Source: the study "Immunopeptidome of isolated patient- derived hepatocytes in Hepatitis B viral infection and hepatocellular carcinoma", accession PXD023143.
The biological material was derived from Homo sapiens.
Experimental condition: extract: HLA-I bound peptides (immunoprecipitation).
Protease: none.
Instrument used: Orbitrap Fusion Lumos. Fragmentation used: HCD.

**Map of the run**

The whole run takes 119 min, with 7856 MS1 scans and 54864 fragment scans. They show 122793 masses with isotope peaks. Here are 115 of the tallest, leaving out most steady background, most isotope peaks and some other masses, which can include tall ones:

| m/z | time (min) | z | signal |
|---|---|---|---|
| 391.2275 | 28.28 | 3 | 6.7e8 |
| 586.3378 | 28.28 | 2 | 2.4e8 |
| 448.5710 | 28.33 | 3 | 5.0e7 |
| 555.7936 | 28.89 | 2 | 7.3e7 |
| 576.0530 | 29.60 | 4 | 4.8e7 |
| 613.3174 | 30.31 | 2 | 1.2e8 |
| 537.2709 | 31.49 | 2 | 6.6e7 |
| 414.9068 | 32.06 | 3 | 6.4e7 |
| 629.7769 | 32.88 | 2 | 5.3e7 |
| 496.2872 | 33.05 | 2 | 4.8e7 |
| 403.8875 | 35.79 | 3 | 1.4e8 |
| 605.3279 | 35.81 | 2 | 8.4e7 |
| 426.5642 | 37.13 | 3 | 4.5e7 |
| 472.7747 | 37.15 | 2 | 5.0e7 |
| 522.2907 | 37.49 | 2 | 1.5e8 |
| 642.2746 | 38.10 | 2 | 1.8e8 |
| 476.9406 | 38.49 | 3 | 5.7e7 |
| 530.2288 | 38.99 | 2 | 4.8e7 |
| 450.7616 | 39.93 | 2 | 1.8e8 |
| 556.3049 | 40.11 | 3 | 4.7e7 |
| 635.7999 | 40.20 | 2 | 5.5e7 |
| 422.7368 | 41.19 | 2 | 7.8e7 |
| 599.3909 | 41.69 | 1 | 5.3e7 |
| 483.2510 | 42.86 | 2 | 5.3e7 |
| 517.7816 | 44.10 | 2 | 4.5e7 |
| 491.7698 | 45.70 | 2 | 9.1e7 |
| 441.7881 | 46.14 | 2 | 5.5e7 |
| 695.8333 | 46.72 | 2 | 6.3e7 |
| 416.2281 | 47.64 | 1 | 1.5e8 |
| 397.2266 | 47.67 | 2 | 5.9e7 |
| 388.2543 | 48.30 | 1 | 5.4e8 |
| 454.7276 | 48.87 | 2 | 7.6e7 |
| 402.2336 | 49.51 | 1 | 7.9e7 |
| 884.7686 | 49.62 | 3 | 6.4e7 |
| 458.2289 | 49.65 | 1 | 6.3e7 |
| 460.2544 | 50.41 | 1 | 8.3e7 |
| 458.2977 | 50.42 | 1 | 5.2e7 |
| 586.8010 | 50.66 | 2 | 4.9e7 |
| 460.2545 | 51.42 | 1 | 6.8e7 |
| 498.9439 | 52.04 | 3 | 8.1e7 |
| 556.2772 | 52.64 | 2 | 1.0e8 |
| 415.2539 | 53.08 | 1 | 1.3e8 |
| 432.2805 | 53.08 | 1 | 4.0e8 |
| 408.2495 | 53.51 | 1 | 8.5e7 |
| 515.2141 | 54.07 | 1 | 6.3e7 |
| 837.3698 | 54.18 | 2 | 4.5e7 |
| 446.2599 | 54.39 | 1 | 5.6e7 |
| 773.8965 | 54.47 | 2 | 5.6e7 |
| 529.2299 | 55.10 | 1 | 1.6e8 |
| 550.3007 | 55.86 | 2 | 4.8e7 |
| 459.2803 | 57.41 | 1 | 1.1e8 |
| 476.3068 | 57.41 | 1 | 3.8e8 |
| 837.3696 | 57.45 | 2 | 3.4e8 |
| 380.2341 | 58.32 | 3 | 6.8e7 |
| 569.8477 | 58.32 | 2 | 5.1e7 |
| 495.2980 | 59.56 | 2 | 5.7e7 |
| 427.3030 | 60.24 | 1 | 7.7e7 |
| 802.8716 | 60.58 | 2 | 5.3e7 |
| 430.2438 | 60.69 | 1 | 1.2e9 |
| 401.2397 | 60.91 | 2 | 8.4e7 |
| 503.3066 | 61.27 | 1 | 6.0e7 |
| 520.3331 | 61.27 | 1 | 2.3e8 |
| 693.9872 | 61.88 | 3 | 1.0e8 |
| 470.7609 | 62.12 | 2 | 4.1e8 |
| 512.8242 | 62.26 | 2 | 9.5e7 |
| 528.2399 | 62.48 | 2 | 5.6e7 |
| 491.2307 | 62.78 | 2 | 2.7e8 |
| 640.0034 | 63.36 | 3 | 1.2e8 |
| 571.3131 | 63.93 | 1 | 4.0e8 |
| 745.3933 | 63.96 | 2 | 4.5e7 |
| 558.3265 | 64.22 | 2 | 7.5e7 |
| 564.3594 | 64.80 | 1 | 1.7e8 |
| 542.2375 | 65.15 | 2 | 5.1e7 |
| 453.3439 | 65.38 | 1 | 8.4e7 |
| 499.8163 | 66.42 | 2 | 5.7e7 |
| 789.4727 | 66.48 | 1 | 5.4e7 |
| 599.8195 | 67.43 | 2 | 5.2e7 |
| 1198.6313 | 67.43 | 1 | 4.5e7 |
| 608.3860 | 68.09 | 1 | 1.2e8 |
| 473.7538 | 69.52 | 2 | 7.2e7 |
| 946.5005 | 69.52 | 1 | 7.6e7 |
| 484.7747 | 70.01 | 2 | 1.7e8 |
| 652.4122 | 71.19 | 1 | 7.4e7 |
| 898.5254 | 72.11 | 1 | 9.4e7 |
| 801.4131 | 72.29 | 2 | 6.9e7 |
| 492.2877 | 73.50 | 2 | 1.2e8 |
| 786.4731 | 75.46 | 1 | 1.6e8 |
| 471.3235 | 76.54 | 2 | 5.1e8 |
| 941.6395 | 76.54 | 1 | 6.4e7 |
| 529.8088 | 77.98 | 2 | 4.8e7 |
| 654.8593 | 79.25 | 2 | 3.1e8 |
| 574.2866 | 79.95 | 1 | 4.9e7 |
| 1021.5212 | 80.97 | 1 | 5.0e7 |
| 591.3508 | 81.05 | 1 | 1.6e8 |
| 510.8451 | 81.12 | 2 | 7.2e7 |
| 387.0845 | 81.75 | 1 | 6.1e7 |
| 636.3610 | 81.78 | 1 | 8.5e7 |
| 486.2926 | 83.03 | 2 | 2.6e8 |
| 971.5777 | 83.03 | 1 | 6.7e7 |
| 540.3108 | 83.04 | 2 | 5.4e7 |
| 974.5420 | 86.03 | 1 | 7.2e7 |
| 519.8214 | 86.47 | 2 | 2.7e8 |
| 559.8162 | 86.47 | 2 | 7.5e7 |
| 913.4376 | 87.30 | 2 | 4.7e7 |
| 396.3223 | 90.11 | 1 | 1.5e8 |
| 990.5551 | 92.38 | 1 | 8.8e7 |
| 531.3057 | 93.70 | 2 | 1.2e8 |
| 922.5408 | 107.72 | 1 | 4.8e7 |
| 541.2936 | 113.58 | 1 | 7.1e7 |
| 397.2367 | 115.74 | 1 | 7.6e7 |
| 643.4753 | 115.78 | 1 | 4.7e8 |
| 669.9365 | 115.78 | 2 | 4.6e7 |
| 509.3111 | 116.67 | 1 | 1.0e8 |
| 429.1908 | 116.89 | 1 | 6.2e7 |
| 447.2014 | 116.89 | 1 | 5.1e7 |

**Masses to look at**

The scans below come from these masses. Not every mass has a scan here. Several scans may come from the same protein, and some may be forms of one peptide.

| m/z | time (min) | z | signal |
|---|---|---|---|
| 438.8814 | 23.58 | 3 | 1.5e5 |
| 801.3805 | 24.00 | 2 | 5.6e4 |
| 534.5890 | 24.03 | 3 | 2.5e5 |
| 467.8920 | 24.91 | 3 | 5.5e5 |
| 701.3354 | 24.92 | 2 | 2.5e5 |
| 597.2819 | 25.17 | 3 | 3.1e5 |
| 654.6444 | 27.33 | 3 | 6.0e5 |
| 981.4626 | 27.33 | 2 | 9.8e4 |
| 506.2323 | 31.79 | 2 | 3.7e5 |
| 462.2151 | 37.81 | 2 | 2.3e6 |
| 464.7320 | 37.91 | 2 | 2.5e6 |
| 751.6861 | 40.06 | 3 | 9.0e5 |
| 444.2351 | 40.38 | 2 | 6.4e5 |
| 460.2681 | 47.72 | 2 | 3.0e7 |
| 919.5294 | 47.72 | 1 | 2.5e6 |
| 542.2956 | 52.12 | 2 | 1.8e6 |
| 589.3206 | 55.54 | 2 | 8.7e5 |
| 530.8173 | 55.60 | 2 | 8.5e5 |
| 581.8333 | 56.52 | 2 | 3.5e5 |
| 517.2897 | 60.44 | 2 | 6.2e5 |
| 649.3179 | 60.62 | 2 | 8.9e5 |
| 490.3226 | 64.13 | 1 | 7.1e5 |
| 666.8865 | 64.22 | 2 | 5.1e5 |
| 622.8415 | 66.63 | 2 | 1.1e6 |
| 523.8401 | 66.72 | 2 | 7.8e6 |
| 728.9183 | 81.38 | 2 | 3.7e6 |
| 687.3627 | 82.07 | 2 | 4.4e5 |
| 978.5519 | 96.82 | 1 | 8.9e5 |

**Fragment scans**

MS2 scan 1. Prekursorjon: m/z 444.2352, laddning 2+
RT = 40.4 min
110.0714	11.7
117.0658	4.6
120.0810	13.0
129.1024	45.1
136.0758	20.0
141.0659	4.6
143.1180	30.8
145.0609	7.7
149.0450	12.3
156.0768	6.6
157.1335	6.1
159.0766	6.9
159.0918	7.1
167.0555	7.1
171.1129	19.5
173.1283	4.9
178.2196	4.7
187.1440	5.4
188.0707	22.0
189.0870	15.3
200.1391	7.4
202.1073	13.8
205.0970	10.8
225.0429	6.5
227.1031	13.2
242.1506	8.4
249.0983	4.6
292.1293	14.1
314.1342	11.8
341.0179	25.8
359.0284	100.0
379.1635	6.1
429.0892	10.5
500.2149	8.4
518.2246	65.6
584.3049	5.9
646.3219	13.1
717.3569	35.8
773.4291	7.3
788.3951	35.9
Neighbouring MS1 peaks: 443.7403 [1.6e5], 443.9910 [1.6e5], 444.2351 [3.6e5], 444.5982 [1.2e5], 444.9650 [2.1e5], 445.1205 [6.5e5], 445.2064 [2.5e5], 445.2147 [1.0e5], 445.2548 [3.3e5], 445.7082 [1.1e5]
Peptide candidates:
- VAAKPESW (very strong, 99%)
Source protein: Coiled-coil-helix-coiled-coil-helix domain-containing protein 5 (CHCHD5, Q9BSY4)
Fragment matches:
205.0970: y1 +W
292.1293: y2 +S
518.2246: y4 +PE
646.3219: y5 +K
717.3569: y6 +A
788.3951: y7 +A
171.1129: b2 +VA
242.1506: b3 +A
500.2149: y4-H2O
143.1180: a2
314.1342: int. PES
159.0918: imm W

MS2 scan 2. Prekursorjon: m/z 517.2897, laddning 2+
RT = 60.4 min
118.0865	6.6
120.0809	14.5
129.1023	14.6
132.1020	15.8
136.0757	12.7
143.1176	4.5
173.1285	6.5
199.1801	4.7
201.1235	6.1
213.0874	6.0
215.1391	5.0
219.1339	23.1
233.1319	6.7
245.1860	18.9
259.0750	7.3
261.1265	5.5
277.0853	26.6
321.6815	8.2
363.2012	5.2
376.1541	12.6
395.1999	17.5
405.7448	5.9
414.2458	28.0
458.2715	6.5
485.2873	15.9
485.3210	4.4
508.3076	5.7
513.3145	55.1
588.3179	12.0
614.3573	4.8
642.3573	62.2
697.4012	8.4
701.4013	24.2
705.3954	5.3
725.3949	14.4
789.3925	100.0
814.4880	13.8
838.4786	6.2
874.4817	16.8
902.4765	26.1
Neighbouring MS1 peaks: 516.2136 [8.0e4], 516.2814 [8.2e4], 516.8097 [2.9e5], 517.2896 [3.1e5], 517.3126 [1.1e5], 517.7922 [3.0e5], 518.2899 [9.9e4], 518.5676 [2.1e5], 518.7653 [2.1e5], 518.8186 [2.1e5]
Peptide candidates:
- RSAVVEM(+15.99)LI (very strong, 99%)
Source protein: Scaffold protein ILK (ILK, Q13418)
Fragment matches:
132.1020: y1 +I
245.1860: y2 +L
414.2458: b4
513.3145: b5 +V
642.3573: b6 +E
321.6815: b6 2+
789.3925: b7 +M(+15.99)
395.1999: b7 2+
902.4765: b8 +L
725.3949: b7-CH4SO
838.4786: b8-CH4SO
485.3210: a5
874.4817: a8
485.2873: p-CH4SO 2+
233.1319: int. M(+15.99)L-CO
259.0750: int. EM(+15.99)-H2O
261.1265: int. M(+15.99)L
277.0853: int. EM(+15.99)
376.1541: int. VEM(+15.99)

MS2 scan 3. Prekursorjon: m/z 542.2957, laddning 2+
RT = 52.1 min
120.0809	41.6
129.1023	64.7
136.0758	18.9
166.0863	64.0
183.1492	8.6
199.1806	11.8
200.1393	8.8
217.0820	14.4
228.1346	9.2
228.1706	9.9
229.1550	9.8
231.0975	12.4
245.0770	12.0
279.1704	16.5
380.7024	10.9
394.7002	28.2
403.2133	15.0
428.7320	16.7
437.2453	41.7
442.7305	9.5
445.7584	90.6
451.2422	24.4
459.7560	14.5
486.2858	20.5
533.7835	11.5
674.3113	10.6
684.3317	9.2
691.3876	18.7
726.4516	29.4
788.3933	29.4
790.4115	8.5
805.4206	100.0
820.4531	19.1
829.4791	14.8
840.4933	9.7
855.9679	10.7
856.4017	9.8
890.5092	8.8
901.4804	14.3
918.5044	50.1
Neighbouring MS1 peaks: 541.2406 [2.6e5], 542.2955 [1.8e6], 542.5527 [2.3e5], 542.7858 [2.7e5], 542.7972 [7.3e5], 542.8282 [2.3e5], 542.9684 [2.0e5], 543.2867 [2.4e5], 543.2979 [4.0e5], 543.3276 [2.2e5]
Peptide candidates:
- KVKGYDNLF (very strong, 99%)
Source protein: ATPase GET3 (GET3, O43681)
Fragment matches:
166.0863: y1 +F
279.1704: y2 +L
228.1706: b2 +KV
805.4206: b7
403.2133: b7 2+
918.5044: b8 +L
459.7560: b8 2+
788.3933: b7-NH3
394.7002: b7-NH3 2+
901.4804: b8-NH3
451.2422: b8-NH3 2+
890.5092: a8
533.7835: p-NH3 2+
200.1393: int. NL-CO
228.1346: int. NL
120.0809: imm F
136.0758: imm Y

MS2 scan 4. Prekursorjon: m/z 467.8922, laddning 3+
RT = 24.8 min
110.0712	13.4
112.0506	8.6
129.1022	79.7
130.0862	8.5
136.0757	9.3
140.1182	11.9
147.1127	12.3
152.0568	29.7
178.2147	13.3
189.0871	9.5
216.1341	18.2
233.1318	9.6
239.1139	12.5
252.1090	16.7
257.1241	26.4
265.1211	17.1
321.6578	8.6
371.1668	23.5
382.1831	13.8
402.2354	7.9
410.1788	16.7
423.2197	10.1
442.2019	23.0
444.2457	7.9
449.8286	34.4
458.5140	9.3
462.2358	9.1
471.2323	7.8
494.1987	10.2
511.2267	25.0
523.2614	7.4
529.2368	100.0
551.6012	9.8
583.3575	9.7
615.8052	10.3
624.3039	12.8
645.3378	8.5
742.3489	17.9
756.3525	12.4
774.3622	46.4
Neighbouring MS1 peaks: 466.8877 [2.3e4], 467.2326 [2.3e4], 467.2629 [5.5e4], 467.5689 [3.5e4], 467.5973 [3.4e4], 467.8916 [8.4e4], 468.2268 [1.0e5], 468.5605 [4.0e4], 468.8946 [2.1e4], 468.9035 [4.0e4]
Peptide candidates:
- SKIDSEGGVSANHT (very strong, 99%)
Source protein: Peroxisomal multifunctional enzyme type 2 (HSD17B4, P51659)
Fragment matches:
257.1241: y2 +HT
371.1668: y3 +N
442.2019: y4 +A
529.2368: y5 +S
265.1211: y5 2+
742.3489: y8 +GGV
216.1341: b2 +SK
444.2457: b4 +ID
774.3622: b8
239.1139: y2-H2O
511.2267: y5-H2O
321.6578: b6-H2O 2+
756.3525: b8-H2O
252.1090: int. NH
410.1788: int. SANH
110.0712: imm H

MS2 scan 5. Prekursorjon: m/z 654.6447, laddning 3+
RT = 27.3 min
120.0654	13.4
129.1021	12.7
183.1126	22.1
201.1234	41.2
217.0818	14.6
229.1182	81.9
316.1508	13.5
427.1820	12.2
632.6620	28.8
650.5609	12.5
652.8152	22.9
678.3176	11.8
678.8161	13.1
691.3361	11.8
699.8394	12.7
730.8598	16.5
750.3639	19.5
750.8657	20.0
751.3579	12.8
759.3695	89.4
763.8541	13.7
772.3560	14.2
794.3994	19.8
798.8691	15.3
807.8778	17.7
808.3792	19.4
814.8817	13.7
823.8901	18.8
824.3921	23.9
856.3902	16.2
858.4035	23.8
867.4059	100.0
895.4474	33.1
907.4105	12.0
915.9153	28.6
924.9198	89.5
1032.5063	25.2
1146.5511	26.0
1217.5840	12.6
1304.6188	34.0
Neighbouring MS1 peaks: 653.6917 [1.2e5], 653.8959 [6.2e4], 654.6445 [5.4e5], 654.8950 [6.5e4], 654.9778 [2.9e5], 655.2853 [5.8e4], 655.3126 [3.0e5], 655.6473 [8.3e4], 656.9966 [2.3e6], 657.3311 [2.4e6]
Peptide candidates:
- IDSEGGVSANHTSRATSTAT (very strong, 99%)
Source protein: Peroxisomal multifunctional enzyme type 2 (HSD17B4, P51659)
Fragment matches:
120.0654: y1 +T
794.3994: y8
895.4474: y9 +T
1032.5063: y10 +H
1146.5511: y11 +N
1217.5840: y12 +A
1304.6188: y13 +S
652.8152: y13 2+
730.8598: y15 2+ +GV
759.3695: y16 2+ +G
823.8901: y17 2+ +E
867.4059: y18 2+ +S
924.9198: y19 2+ +D
229.1182: b2 +ID
316.1508: b3 +S
750.3639: y16-H2O 2+
814.8817: y17-H2O 2+
858.4035: y18-H2O 2+
915.9153: y19-H2O 2+
427.1820: b4-H2O
201.1234: a2
217.0818: int. SE
750.8657: y16-H2O 2+ isotope
824.3921: y17 2+ isotope

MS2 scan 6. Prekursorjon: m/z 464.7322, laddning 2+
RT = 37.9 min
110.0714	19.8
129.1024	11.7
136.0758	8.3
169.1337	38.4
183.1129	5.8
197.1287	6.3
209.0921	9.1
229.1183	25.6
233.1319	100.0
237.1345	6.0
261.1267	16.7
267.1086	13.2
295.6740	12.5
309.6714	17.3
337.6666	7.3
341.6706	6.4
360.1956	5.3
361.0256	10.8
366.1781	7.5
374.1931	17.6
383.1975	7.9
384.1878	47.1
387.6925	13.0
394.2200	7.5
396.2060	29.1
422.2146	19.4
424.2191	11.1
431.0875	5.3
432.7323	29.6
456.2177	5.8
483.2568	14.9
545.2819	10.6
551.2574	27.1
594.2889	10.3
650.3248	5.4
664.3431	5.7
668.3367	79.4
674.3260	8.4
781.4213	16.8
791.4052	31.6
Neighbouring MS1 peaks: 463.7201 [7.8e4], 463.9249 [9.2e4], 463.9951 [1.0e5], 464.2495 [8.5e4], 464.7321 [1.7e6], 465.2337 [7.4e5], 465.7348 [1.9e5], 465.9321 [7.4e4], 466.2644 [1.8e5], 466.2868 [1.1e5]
Peptide candidates:
- M(+15.99)LGQVHEV (very strong, 99%)
Source protein: Collagen alpha-1(XVIII) chain (COL18A1, P39060)
Fragment matches:
384.1878: y3 +HEV
483.2568: y4 +V
668.3367: y6 +GQ
781.4213: y7 +L
261.1267: b2 +M(+15.99)L
341.6706: b6 2+
229.1183: y2-H2O
366.1781: y3-H2O
594.2889: y5-NH3
650.3248: y6-H2O
197.1287: b2-CH4SO
233.1319: a2
432.7323: p-CH4SO 2+
456.2177: p-NH3 2+
237.1345: int. VH
267.1086: int. HE
422.2146: int. GQVH
110.0714: imm H

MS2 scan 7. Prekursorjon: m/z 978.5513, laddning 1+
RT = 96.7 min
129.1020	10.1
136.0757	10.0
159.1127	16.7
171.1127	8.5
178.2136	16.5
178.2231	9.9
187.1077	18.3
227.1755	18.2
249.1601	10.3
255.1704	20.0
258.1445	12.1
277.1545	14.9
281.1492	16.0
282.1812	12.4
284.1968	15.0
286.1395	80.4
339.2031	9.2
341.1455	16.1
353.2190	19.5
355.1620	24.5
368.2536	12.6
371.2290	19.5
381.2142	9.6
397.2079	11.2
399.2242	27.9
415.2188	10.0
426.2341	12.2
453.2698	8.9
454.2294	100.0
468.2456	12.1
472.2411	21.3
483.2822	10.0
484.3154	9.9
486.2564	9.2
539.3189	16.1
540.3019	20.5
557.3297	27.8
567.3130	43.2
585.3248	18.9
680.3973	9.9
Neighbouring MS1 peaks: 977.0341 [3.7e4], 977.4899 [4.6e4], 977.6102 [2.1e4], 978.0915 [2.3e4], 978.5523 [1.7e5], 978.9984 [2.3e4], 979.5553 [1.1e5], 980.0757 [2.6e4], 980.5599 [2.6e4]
Peptide candidates:
- SVLDGLLYV (very strong, 99%)
Source protein: Kelch-like protein 21 (KLHL21, Q9UJP4)
Fragment matches:
281.1492: y2 +YV
187.1077: b2 +SV
415.2188: b4 +LD
472.2411: b5 +G
585.3248: b6 +L
397.2079: b4-H2O
454.2294: b5-H2O
567.3130: b6-H2O
680.3973: b7-H2O
159.1127: a2
557.3297: a6
284.1968: int. GLL
286.1395: int. LDG
399.2242: int. LDGL
136.0757: imm Y

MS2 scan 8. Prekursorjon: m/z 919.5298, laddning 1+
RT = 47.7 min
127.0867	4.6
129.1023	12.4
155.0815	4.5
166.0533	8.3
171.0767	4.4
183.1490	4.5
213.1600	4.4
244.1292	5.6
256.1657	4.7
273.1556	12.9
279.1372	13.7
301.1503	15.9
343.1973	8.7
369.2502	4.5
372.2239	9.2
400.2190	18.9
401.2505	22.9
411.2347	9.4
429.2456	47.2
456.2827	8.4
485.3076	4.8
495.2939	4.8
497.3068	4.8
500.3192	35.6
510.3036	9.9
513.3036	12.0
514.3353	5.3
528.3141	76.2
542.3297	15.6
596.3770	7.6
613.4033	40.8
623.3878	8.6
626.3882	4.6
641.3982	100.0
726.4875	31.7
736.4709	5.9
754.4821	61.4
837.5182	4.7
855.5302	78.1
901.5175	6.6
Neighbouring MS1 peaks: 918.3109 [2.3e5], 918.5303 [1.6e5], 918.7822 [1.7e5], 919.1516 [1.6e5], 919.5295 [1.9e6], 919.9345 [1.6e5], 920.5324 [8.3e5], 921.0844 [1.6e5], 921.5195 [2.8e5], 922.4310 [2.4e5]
Peptide candidates:
- KGSGVVIIM(+15.99) (very strong, 99%)
Source protein: Peroxisomal multifunctional enzyme type 2 (HSD17B4, P51659)
Fragment matches:
166.0533: y1 +M(+15.99)
279.1372: y2 +I
273.1556: b3 +KGS
429.2456: b5 +GV
528.3141: b6 +V
641.3982: b7 +I
754.4821: b8 +I
411.2347: b5-H2O
510.3036: b6-H2O
623.3878: b7-H2O
736.4709: b8-H2O
401.2505: a5
500.3192: a6
613.4033: a7
726.4875: a8
855.5302: p-CH4SO
901.5175: p-H2O
213.1600: int. VI
244.1292: int. SGV
256.1657: int. GVV
301.1503: int. GSGV
343.1973: int. SGVV
369.2502: int. GVVI

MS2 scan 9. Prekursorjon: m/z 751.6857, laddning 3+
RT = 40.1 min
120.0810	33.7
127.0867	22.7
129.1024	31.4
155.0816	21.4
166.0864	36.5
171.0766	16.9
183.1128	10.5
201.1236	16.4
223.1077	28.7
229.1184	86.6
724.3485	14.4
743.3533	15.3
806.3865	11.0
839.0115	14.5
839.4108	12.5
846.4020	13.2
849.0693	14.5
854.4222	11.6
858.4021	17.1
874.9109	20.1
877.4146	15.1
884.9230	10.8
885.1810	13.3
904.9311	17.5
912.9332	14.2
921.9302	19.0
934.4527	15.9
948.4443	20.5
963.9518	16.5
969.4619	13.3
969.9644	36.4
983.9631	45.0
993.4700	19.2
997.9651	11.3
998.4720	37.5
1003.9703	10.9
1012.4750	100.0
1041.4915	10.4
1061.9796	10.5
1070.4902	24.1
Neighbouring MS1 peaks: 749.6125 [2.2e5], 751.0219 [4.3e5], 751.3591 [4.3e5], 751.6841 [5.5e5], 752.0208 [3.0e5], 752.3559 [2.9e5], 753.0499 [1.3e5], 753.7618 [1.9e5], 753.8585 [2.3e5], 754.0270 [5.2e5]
Against scan 5, the neutral mass is about 291.12 Da heavier. Recurring here: that scan's b2. Shifted by that mass, divided by the ion's charge: scan 5's y16 2+ to 904.9311 (y19 2+ here), y17 2+ to 969.4619 (y20 2+ here), y19 2+ to 1070.4902 (y22 2+ here).
Peptide candidates:
- IDSEGGVSANHTSRATSTATSGF (strong, 90%)
Source protein: Peroxisomal multifunctional enzyme type 2 (HSD17B4, P51659)
Fragment matches:
166.0864: y1 +F
223.1077: y2 +G
904.9311: y19 2+
969.4619: y20 2+ +E
1070.4902: y22 2+ +DS
229.1184: b2 +ID
921.9302: b19 2+
1003.9703: y21-H2O 2+
1061.9796: y22-NH3 2+
877.4146: b18-H2O 2+
912.9332: b19-H2O 2+
963.9518: b20-NH3 2+
201.1236: a2
120.0810: imm F

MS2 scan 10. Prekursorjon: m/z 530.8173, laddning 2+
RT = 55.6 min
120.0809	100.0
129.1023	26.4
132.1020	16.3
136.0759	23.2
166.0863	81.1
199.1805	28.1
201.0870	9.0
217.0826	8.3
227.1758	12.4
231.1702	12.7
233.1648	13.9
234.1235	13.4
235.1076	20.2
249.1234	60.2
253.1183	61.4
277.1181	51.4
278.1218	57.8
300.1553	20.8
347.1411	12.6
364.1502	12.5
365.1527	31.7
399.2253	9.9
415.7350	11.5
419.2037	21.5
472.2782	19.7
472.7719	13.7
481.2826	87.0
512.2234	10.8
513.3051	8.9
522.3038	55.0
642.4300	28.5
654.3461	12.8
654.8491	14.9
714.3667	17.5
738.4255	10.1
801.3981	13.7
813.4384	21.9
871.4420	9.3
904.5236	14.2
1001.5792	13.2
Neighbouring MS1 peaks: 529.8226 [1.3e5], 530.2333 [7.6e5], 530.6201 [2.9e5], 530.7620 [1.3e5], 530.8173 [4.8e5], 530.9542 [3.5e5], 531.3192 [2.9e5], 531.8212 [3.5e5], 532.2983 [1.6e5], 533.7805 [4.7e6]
Peptide candidates:
- RFDGRVVLV (strong, 95%)
Source protein: Peroxisomal multifunctional enzyme type 2 (HSD17B4, P51659)
Fragment matches:
231.1702: y2 +LV
642.4300: y6
904.5236: y8 +FD
419.2037: b3 +RFD
415.7350: b7 2+
472.2782: b8 2+ +L
714.3667: b6-NH3
813.4384: b7-NH3
522.3038: p-NH3 2+
120.0809: imm F

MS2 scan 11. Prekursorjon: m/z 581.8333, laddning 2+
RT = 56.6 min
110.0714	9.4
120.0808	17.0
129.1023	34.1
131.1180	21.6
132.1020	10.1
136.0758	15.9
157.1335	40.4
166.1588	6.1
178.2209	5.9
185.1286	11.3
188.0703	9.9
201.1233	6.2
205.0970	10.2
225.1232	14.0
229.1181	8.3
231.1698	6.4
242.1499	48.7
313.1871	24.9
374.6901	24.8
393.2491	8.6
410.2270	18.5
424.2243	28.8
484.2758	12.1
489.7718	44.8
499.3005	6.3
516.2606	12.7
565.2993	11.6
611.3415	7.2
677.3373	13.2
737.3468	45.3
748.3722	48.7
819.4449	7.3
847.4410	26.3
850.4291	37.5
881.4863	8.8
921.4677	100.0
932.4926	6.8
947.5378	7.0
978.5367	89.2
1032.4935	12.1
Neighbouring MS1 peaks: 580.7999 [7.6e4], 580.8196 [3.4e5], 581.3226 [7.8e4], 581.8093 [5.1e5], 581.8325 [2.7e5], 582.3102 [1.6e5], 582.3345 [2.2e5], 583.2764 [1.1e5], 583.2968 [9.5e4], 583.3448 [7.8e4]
Peptide candidates:
- AIPNRPPDAVL (very strong, 99%)
Source protein: Peroxisomal multifunctional enzyme type 2 (HSD17B4, P51659)
Fragment matches:
132.1020: y1 +L
231.1698: y2 +V
611.3415: y6
881.4863: y8 +NR
978.5367: y9 +P
489.7718: y9 2+
185.1286: b2 +AI
932.4926: b9
157.1335: a2
677.3373: int. PNRPPD

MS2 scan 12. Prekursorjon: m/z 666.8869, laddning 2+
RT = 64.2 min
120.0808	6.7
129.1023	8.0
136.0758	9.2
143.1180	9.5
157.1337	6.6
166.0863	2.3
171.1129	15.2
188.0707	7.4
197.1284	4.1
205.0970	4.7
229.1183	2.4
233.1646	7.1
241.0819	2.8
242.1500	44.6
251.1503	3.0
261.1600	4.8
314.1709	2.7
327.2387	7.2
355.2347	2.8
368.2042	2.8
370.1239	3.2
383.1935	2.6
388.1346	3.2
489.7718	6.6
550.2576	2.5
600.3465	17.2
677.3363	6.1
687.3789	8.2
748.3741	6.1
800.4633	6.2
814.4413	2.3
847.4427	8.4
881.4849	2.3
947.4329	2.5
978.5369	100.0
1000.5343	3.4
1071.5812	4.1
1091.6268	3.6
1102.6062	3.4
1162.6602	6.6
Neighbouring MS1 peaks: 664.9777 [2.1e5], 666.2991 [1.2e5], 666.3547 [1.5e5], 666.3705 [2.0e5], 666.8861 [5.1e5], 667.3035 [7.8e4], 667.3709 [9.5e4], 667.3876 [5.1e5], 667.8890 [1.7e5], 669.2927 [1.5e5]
Against scan 11, this peptide measures about 170.11 Da heavier. Recurring here: that scan's y8, y9 and y9 2+. Moved by the same mass: that scan's b2 to 355.2347 (b4 here), b9 to 1102.6062 (b11 here).
Peptide candidates:
- AVAIPNRPPDAVL (strong, 90%)
Source protein: Peroxisomal multifunctional enzyme type 2 (HSD17B4, P51659)
Fragment matches:
881.4849: y8
978.5369: y9 +P
489.7718: y9 2+
1091.6268: y10 +I
1162.6602: y11 +A
171.1129: b2 +AV
242.1500: b3 +A
355.2347: b4 +I
1102.6062: b11
143.1180: a2
327.2387: a4
368.2042: int. PNR
383.1935: int. PDAV
677.3363: int. PNRPPD

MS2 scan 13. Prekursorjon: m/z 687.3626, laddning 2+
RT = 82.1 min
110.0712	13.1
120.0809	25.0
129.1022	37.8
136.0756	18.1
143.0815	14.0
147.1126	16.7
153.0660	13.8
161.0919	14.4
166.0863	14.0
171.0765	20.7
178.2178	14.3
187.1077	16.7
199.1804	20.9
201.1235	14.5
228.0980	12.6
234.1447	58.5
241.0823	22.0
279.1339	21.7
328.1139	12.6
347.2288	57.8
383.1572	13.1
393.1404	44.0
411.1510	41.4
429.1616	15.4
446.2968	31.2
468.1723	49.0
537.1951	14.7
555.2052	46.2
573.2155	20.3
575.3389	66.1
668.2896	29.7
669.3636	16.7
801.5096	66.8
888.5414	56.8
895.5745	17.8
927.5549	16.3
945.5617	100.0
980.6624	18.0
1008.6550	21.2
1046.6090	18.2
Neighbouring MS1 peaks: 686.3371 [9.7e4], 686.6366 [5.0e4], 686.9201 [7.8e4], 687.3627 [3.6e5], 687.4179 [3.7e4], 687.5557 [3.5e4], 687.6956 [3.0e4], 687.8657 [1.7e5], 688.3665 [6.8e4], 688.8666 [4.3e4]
Peptide candidates:
- (-17.03)-QESTGSIIEVLSK (very strong, 99%)
Source protein: Peroxisomal multifunctional enzyme type 2 (HSD17B4, P51659)
Fragment matches:
147.1126: y1 +K
234.1447: y2 +S
347.2288: y3 +L
446.2968: y4 +V
575.3389: y5 +E
801.5096: y7 +II
888.5414: y8 +S
945.5617: y9 +G
1046.6090: y10 +T
241.0823: b2 +(-17.03)-QE
328.1139: b3 +S
429.1616: b4 +T
573.2155: b6 +GS
129.1022: y1-H2O
927.5549: y9-H2O
411.1510: b4-H2O
468.1723: b5-H2O
555.2052: b6-H2O
668.2896: b7-H2O
201.1235: int. SI

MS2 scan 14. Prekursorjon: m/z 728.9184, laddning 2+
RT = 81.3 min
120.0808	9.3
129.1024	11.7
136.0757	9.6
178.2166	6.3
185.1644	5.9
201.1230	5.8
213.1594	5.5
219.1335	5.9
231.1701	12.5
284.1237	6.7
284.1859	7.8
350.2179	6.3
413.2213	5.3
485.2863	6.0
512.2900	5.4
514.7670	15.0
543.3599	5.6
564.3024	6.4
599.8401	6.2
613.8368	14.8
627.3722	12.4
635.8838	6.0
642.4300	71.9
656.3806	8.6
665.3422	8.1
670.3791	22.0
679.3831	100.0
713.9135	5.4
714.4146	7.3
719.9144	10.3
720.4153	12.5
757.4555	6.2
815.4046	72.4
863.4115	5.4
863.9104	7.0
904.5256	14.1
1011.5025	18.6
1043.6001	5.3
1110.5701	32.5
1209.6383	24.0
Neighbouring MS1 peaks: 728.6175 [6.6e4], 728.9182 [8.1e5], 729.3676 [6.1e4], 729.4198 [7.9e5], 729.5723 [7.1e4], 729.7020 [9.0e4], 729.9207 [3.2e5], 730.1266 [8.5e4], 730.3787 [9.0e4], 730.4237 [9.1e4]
Against scan 10, this peptide measures about 396.20 Da heavier. Shared peaks include scan 10's y2, y6 and y8. Moved by the same mass, divided by the ion's charge: scan 10's b3 to 815.4046 (b7 here), b7 2+ to 613.8368 (b11 2+ here), b8 2+ to 670.3791 (b12 2+ here).
Peptide candidates:
- (+42.01)-GSPLRFDGRVVLV (very strong, 99%)
Source protein: Peroxisomal multifunctional enzyme type 2 (HSD17B4, P51659)
Fragment matches:
231.1701: y2 +LV
642.4300: y6
757.4555: y7 +D
904.5256: y8 +F
635.8838: y11 2+ +PLR
284.1237: b3 +(+42.01)-GSP
815.4046: b7
514.7670: b9 2+ +GR
564.3024: b10 2+ +V
613.8368: b11 2+ +V
670.3791: b12 2+ +L
213.1594: y2-H2O
1043.6001: y9-NH3
627.3722: y11-NH3 2+
1011.5025: b9-NH3
1110.5701: b10-NH3
1209.6383: b11-NH3
719.9144: p-H2O 2+
120.0808: imm F
720.4153: p-H2O 2+ isotope

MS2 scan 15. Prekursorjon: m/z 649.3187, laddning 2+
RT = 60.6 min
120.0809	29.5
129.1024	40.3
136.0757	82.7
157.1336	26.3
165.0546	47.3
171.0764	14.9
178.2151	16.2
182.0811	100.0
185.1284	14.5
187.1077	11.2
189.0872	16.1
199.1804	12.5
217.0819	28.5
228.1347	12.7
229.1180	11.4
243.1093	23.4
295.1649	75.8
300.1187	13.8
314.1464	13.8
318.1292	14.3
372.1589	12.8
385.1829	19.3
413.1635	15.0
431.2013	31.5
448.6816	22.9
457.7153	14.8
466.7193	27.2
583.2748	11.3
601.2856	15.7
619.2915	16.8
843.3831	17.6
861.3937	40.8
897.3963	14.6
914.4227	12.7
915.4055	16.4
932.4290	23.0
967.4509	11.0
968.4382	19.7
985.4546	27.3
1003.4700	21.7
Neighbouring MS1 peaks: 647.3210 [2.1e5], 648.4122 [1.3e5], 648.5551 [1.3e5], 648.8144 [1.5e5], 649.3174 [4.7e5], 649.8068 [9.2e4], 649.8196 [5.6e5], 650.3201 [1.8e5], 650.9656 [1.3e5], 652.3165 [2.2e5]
Peptide candidates:
- TDTTSLNQAALY (very strong, 99%)
Source protein: Peroxisomal multifunctional enzyme type 2 (HSD17B4, P51659)
Fragment matches:
182.0811: y1 +Y
295.1649: y2 +L
217.0819: b2 +TD
318.1292: b3 +T
619.2915: b6 +TSL
861.3937: b8 +NQ
932.4290: b9 +A
1003.4700: b10 +A
300.1187: b3-H2O
601.2856: b6-H2O
843.3831: b8-H2O
914.4227: b9-H2O
915.4055: b9-NH3
985.4546: b10-H2O
189.0872: a2
157.1336: int. AL-CO
185.1284: int. AL
228.1347: int. LN
243.1093: int. NQ
314.1464: int. NQA
385.1829: int. NQAA
136.0757: imm Y

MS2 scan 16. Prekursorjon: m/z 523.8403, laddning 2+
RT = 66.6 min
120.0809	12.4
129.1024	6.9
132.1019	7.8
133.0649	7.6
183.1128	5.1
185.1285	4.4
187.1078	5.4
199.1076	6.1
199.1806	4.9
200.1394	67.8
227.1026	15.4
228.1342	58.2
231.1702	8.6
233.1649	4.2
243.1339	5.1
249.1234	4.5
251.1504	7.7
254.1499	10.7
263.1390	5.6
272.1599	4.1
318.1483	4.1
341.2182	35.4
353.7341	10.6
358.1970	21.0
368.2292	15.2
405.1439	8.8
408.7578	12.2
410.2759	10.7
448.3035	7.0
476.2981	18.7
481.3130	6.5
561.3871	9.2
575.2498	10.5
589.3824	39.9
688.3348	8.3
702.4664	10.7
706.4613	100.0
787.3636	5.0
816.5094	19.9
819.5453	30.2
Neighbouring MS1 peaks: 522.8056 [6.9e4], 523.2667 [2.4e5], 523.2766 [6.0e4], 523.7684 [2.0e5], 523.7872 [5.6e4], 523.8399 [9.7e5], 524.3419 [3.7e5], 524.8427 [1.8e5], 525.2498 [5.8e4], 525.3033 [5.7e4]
Peptide candidates:
- NLLPKLHIV (very strong, 99%)
Source protein: Chloride intracellular channel protein 1 (CLIC1, O00299) (or a close relative)
Fragment matches:
231.1702: y2 +IV
368.2292: y3 +H
481.3130: y4 +L
706.4613: y6 +PK
353.7341: y6 2+
819.5453: y7 +L
410.2759: y7 2+
228.1342: b2 +NL
341.2182: b3 +L
816.5094: b7
408.7578: b7 2+
200.1394: a2
251.1504: int. LH
476.2981: int. PKLH
589.3824: int. PKLHI

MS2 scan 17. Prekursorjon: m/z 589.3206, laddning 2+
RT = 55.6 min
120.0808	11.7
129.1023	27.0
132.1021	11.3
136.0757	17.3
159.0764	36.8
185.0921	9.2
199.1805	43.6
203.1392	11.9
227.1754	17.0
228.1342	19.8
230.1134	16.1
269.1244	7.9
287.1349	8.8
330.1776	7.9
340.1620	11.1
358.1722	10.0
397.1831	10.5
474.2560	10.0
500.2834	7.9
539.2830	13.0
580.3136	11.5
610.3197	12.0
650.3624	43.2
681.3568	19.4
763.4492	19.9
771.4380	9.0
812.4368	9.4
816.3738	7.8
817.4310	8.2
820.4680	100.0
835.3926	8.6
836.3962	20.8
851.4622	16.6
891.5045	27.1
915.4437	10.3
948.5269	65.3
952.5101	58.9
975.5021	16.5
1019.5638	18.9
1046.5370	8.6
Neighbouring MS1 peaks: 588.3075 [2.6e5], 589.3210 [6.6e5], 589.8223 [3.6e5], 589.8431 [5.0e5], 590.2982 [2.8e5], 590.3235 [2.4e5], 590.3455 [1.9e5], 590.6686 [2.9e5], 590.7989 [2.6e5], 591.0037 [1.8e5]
Peptide candidates:
- TGAGAGLGRAYAL (very strong, 99%)
Source protein: Peroxisomal multifunctional enzyme type 2 (HSD17B4, P51659)
Fragment matches:
132.1021: y1 +L
203.1392: y2 +A
650.3624: y6
763.4492: y7 +L
820.4680: y8 +G
891.5045: y9 +A
948.5269: y10 +G
1019.5638: y11 +A
159.0764: b2 +TG
230.1134: b3 +A
287.1349: b4 +G
358.1722: b5 +A
812.4368: b10
975.5021: b11 +Y
1046.5370: b12 +A
269.1244: b4-H2O
340.1620: b5-H2O
397.1831: b6-H2O
330.1776: a5
580.3136: p-H2O 2+
228.1342: int. GLG
136.0757: imm Y

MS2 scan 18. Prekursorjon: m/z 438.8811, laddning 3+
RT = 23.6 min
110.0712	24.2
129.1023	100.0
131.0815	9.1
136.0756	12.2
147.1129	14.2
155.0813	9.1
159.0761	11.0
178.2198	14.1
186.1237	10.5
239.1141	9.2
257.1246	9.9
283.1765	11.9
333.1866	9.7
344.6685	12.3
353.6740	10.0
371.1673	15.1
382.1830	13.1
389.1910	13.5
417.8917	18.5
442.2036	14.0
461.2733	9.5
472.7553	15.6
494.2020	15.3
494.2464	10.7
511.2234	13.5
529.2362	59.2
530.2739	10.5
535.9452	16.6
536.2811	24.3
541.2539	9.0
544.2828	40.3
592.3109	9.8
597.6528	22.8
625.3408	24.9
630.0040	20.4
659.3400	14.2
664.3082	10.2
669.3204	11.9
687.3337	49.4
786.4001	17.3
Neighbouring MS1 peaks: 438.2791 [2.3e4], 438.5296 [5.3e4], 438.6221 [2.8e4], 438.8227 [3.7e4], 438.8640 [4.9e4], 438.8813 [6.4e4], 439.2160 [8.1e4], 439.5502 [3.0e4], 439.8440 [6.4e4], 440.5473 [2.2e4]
Against scan 4, this peptide measures about 87.03 Da lighter. Shared peaks include that scan's y2, y3, y4 and y5. Moved by the same mass: scan 4's b8 to 687.3337 (b7 here).
Peptide candidates:
- KIDSEGGVSANHT (strong, 90%)
Source protein: Peroxisomal multifunctional enzyme type 2 (HSD17B4, P51659)
Fragment matches:
257.1246: y2 +HT
371.1673: y3 +N
442.2036: y4 +A
529.2362: y5 +S
687.3337: b7
786.4001: b8 +V
239.1141: y2-H2O
511.2234: y5-H2O
669.3204: b7-H2O
659.3400: a7
110.0712: imm H

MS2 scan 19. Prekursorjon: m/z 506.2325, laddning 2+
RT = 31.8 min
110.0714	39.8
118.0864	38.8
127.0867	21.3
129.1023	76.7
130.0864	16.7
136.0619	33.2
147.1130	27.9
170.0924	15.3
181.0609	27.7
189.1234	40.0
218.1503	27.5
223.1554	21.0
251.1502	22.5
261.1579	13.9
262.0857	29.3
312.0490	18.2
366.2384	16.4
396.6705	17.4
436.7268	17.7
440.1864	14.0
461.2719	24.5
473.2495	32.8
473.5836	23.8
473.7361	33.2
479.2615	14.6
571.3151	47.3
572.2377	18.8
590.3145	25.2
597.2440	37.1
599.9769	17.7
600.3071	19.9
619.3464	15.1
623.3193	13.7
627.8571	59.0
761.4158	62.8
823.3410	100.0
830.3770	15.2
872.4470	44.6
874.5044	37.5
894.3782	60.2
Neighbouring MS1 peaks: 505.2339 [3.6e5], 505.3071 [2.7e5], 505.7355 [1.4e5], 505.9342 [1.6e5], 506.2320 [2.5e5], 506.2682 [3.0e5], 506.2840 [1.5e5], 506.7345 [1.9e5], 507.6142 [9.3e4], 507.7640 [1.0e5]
Peptide candidates:
- NHPM(+15.99)TPEAV (moderate, 70%)
Source protein: Peroxisomal multifunctional enzyme type 2 (HSD17B4, P51659), if the peptide is right
Fragment matches:
118.0864: y1 +V
189.1234: y2 +A
597.2440: b5
823.3410: b7 +PE
894.3782: b8 +A
830.3770: b8-CH4SO
572.2377: int. PM(+15.99)TPE
110.0714: imm H

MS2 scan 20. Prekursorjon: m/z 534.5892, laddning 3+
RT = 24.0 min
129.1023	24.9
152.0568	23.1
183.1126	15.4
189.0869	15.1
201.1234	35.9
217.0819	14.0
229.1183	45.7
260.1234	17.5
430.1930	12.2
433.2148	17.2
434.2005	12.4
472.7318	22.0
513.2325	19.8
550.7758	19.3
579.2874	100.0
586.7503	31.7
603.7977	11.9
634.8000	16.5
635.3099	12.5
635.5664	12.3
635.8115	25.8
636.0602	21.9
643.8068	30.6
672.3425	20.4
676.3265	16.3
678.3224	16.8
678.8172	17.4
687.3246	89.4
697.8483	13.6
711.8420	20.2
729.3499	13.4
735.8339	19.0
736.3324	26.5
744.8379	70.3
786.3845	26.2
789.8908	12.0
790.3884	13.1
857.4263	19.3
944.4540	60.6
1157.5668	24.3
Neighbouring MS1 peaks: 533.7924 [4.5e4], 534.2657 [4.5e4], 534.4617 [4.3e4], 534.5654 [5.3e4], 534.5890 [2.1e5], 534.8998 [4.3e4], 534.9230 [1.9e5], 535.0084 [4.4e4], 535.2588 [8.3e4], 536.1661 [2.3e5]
Compared with scan 5, the neutral mass is about 360.17 Da lighter. The peaks in common include scan 5's b2. Shifted by that mass, divided by the ion's charge: scan 5's y10 to 672.3425 (y6 here), y11 to 786.3845 (y7 here), y12 to 857.4263 (y8 here), y13 to 944.4540 (y9 here), y13 2+ to 472.7318 (y9 2+ here).
Peptide candidates:
- IDSEGGVSANHTSRAT (very strong, 99%)
Source protein: Peroxisomal multifunctional enzyme type 2 (HSD17B4, P51659)
Fragment matches:
672.3425: y6
786.3845: y7 +N
857.4263: y8 +A
944.4540: y9 +S
472.7318: y9 2+
550.7758: y11 2+ +GV
1157.5668: y12 +G
579.2874: y12 2+
643.8068: y13 2+ +E
687.3246: y14 2+ +S
744.8379: y15 2+ +D
229.1183: b2 +ID
634.8000: y13-H2O 2+
678.3224: y14-H2O 2+
678.8172: y14-NH3 2+
735.8339: y15-H2O 2+
201.1234: a2
189.0869: int. TS
217.0819: int. SE
736.3324: y15-H2O 2+ isotope

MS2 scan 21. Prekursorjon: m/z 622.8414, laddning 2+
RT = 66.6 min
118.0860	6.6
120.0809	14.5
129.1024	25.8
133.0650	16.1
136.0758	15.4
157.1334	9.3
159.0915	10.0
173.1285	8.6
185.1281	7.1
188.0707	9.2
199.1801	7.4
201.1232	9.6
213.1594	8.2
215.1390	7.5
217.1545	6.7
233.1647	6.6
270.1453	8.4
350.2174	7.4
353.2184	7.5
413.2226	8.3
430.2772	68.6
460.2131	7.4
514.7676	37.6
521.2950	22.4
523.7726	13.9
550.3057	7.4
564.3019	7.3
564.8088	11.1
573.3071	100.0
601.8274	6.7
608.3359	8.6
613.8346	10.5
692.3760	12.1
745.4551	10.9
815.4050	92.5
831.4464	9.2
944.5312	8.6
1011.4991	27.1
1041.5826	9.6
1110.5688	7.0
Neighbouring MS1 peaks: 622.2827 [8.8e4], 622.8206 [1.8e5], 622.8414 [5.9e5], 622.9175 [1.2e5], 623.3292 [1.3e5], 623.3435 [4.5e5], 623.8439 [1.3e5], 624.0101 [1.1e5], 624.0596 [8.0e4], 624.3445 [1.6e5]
Relative to scan 14, this peptide measures about 212.15 Da lighter. Recurring here: scan 14's b7, b9 2+ and b10 2+. Shifted by that mass: scan 14's y6 to 430.2772 (y4 here), y8 to 692.3760 (y6 here).
Peptide candidates:
- (+42.01)-GSPLRFDGRVV (strong, 90%)
Source protein: Peroxisomal multifunctional enzyme type 2 (HSD17B4, P51659)
Fragment matches:
118.0860: y1 +V
217.1545: y2 +V
430.2772: y4 +GR
692.3760: y6 +FD
815.4050: b7
514.7676: b9 2+ +GR
564.3019: b10 2+ +V
831.4464: y7-NH3
944.5312: y8-NH3
1041.5826: y9-NH3
521.2950: y9-NH3 2+
564.8088: y10-NH3 2+
1011.4991: b9-NH3
1110.5688: b10-NH3
613.8346: p-H2O 2+
120.0809: imm F

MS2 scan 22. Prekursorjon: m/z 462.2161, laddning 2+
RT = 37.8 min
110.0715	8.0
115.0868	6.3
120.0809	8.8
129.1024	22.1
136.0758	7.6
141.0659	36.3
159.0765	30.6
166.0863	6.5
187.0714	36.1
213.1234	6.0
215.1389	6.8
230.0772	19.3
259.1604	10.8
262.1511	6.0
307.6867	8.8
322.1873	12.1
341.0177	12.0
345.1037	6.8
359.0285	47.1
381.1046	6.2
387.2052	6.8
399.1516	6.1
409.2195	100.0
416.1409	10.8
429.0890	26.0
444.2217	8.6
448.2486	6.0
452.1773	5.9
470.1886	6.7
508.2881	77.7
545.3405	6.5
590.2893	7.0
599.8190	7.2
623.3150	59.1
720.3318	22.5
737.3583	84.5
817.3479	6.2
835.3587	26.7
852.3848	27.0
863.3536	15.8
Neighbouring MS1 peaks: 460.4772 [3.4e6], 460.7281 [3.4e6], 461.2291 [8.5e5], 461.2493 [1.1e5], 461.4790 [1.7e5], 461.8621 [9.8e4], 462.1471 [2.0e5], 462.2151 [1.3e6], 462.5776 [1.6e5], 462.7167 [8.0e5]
Peptide candidates:
- ADNDVSRF (very strong, 99%)
Source protein: Peroxisomal multifunctional enzyme type 2 (HSD17B4, P51659)
Fragment matches:
166.0863: y1 +F
322.1873: y2 +R
409.2195: y3 +S
508.2881: y4 +V
623.3150: y5 +D
737.3583: y6 +N
852.3848: y7 +D
187.0714: b2 +AD
416.1409: b4 +ND
720.3318: y6-NH3
835.3587: y7-NH3
159.0765: a2
230.0772: int. DN
345.1037: int. DND
120.0809: imm F

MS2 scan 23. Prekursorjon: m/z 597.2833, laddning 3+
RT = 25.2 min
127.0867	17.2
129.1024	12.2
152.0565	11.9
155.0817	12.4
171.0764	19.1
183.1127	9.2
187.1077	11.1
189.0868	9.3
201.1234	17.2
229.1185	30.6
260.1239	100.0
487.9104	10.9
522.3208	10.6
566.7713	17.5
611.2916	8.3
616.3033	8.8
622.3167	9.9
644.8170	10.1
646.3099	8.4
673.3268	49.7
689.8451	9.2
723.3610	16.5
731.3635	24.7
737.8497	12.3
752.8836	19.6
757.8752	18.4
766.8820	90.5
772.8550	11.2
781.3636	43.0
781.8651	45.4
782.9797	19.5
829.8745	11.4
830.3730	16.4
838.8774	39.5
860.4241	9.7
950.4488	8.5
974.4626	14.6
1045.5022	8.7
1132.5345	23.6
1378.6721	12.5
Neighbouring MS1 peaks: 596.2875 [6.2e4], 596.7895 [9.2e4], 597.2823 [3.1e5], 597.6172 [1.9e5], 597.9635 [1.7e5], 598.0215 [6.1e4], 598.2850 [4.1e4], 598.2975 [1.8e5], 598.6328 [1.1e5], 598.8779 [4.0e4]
Relative to scan 5, this peptide measures about 172.08 Da lighter. Shared peaks include scan 5's b2. Moved by the same mass: scan 5's y8 to 622.3167 (y6 here), y9 to 723.3610 (y7 here), y10 to 860.4241 (y8 here), y11 to 974.4626 (y9 here), y12 to 1045.5022 (y10 here).
Peptide candidates:
- IDSEGGVSANHTSRATST (very strong, 99%)
Source protein: Peroxisomal multifunctional enzyme type 2 (HSD17B4, P51659)
Fragment matches:
622.3167: y6
723.3610: y7 +T
860.4241: y8 +H
974.4626: y9 +N
1045.5022: y10 +A
1132.5345: y11 +S
566.7713: y11 2+
616.3033: y12 2+ +V
644.8170: y13 2+ +G
673.3268: y14 2+ +G
737.8497: y15 2+ +E
781.3636: y16 2+ +S
838.8774: y17 2+ +D
229.1185: b2 +ID
189.0868: y2-H2O
772.8550: y16-NH3 2+
829.8745: y17-H2O 2+
201.1234: a2
187.1077: int. VS
260.1239: int. ATS
781.8651: y16 2+ isotope
830.3730: y17-H2O 2+ isotope

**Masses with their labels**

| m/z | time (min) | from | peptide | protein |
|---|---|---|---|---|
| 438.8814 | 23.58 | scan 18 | KIDSEGGVSANHT | HSD17B4 |
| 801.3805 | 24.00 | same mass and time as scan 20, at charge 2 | IDSEGGVSANHTSRAT | HSD17B4 |
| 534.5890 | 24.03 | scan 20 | IDSEGGVSANHTSRAT | HSD17B4 |
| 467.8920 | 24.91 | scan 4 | SKIDSEGGVSANHT | HSD17B4 |
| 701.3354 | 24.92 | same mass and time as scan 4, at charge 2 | SKIDSEGGVSANHT | HSD17B4 |
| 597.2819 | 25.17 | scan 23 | IDSEGGVSANHTSRATST | HSD17B4 |
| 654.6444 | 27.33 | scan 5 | IDSEGGVSANHTSRATSTAT | HSD17B4 |
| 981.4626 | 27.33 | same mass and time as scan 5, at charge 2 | IDSEGGVSANHTSRATSTAT | HSD17B4 |
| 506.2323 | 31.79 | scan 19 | NHPM(+15.99)TPEAV (uncertain) | HSD17B4, if the peptide is right |
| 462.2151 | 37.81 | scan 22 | ADNDVSRF | HSD17B4 |
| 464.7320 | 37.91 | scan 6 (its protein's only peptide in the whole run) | M(+15.99)LGQVHEV | COL18A1 (rests on one peptide) |
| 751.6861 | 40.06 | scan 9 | IDSEGGVSANHTSRATSTATSGF | HSD17B4 |
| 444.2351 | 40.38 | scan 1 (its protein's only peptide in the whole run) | VAAKPESW | CHCHD5 (rests on one peptide) |
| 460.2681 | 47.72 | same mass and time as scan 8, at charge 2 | KGSGVVIIM(+15.99) | HSD17B4 |
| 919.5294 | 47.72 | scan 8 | KGSGVVIIM(+15.99) | HSD17B4 |
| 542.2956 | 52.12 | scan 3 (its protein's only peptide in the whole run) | KVKGYDNLF | GET3 (rests on one peptide) |
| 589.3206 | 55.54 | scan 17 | TGAGAGLGRAYAL | HSD17B4 |
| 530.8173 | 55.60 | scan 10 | RFDGRVVLV | HSD17B4 |
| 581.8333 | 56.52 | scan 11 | AIPNRPPDAVL | HSD17B4 |
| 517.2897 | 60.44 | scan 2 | RSAVVEM(+15.99)LI | ILK |
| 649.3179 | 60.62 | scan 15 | TDTTSLNQAALY | HSD17B4 |
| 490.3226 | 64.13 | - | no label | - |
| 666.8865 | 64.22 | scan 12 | AVAIPNRPPDAVL | HSD17B4 |
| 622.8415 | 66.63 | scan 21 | (+42.01)-GSPLRFDGRVV | HSD17B4 |
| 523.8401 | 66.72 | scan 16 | NLLPKLHIV | CLIC1 (or a close relative) |
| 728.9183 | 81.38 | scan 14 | (+42.01)-GSPLRFDGRVVLV | HSD17B4 |
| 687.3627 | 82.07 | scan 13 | (-17.03)-QESTGSIIEVLSK | HSD17B4 |
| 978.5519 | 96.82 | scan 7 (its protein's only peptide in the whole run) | SVLDGLLYV | KLHL21 (rests on one peptide) |

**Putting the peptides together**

- Scans 4, 5, 8, 9, 10, 11, 12, 13, 14, 15, 17, 18, 20, 21, 22 and 23: 16 peptides of Peroxisomal multifunctional enzyme type 2 (HSD17B4, P51659). These scans cover residues 2-27, 289-324, 435-443, 481-505 and 549-556 of its 736 residues. Scan 19 may belong here too.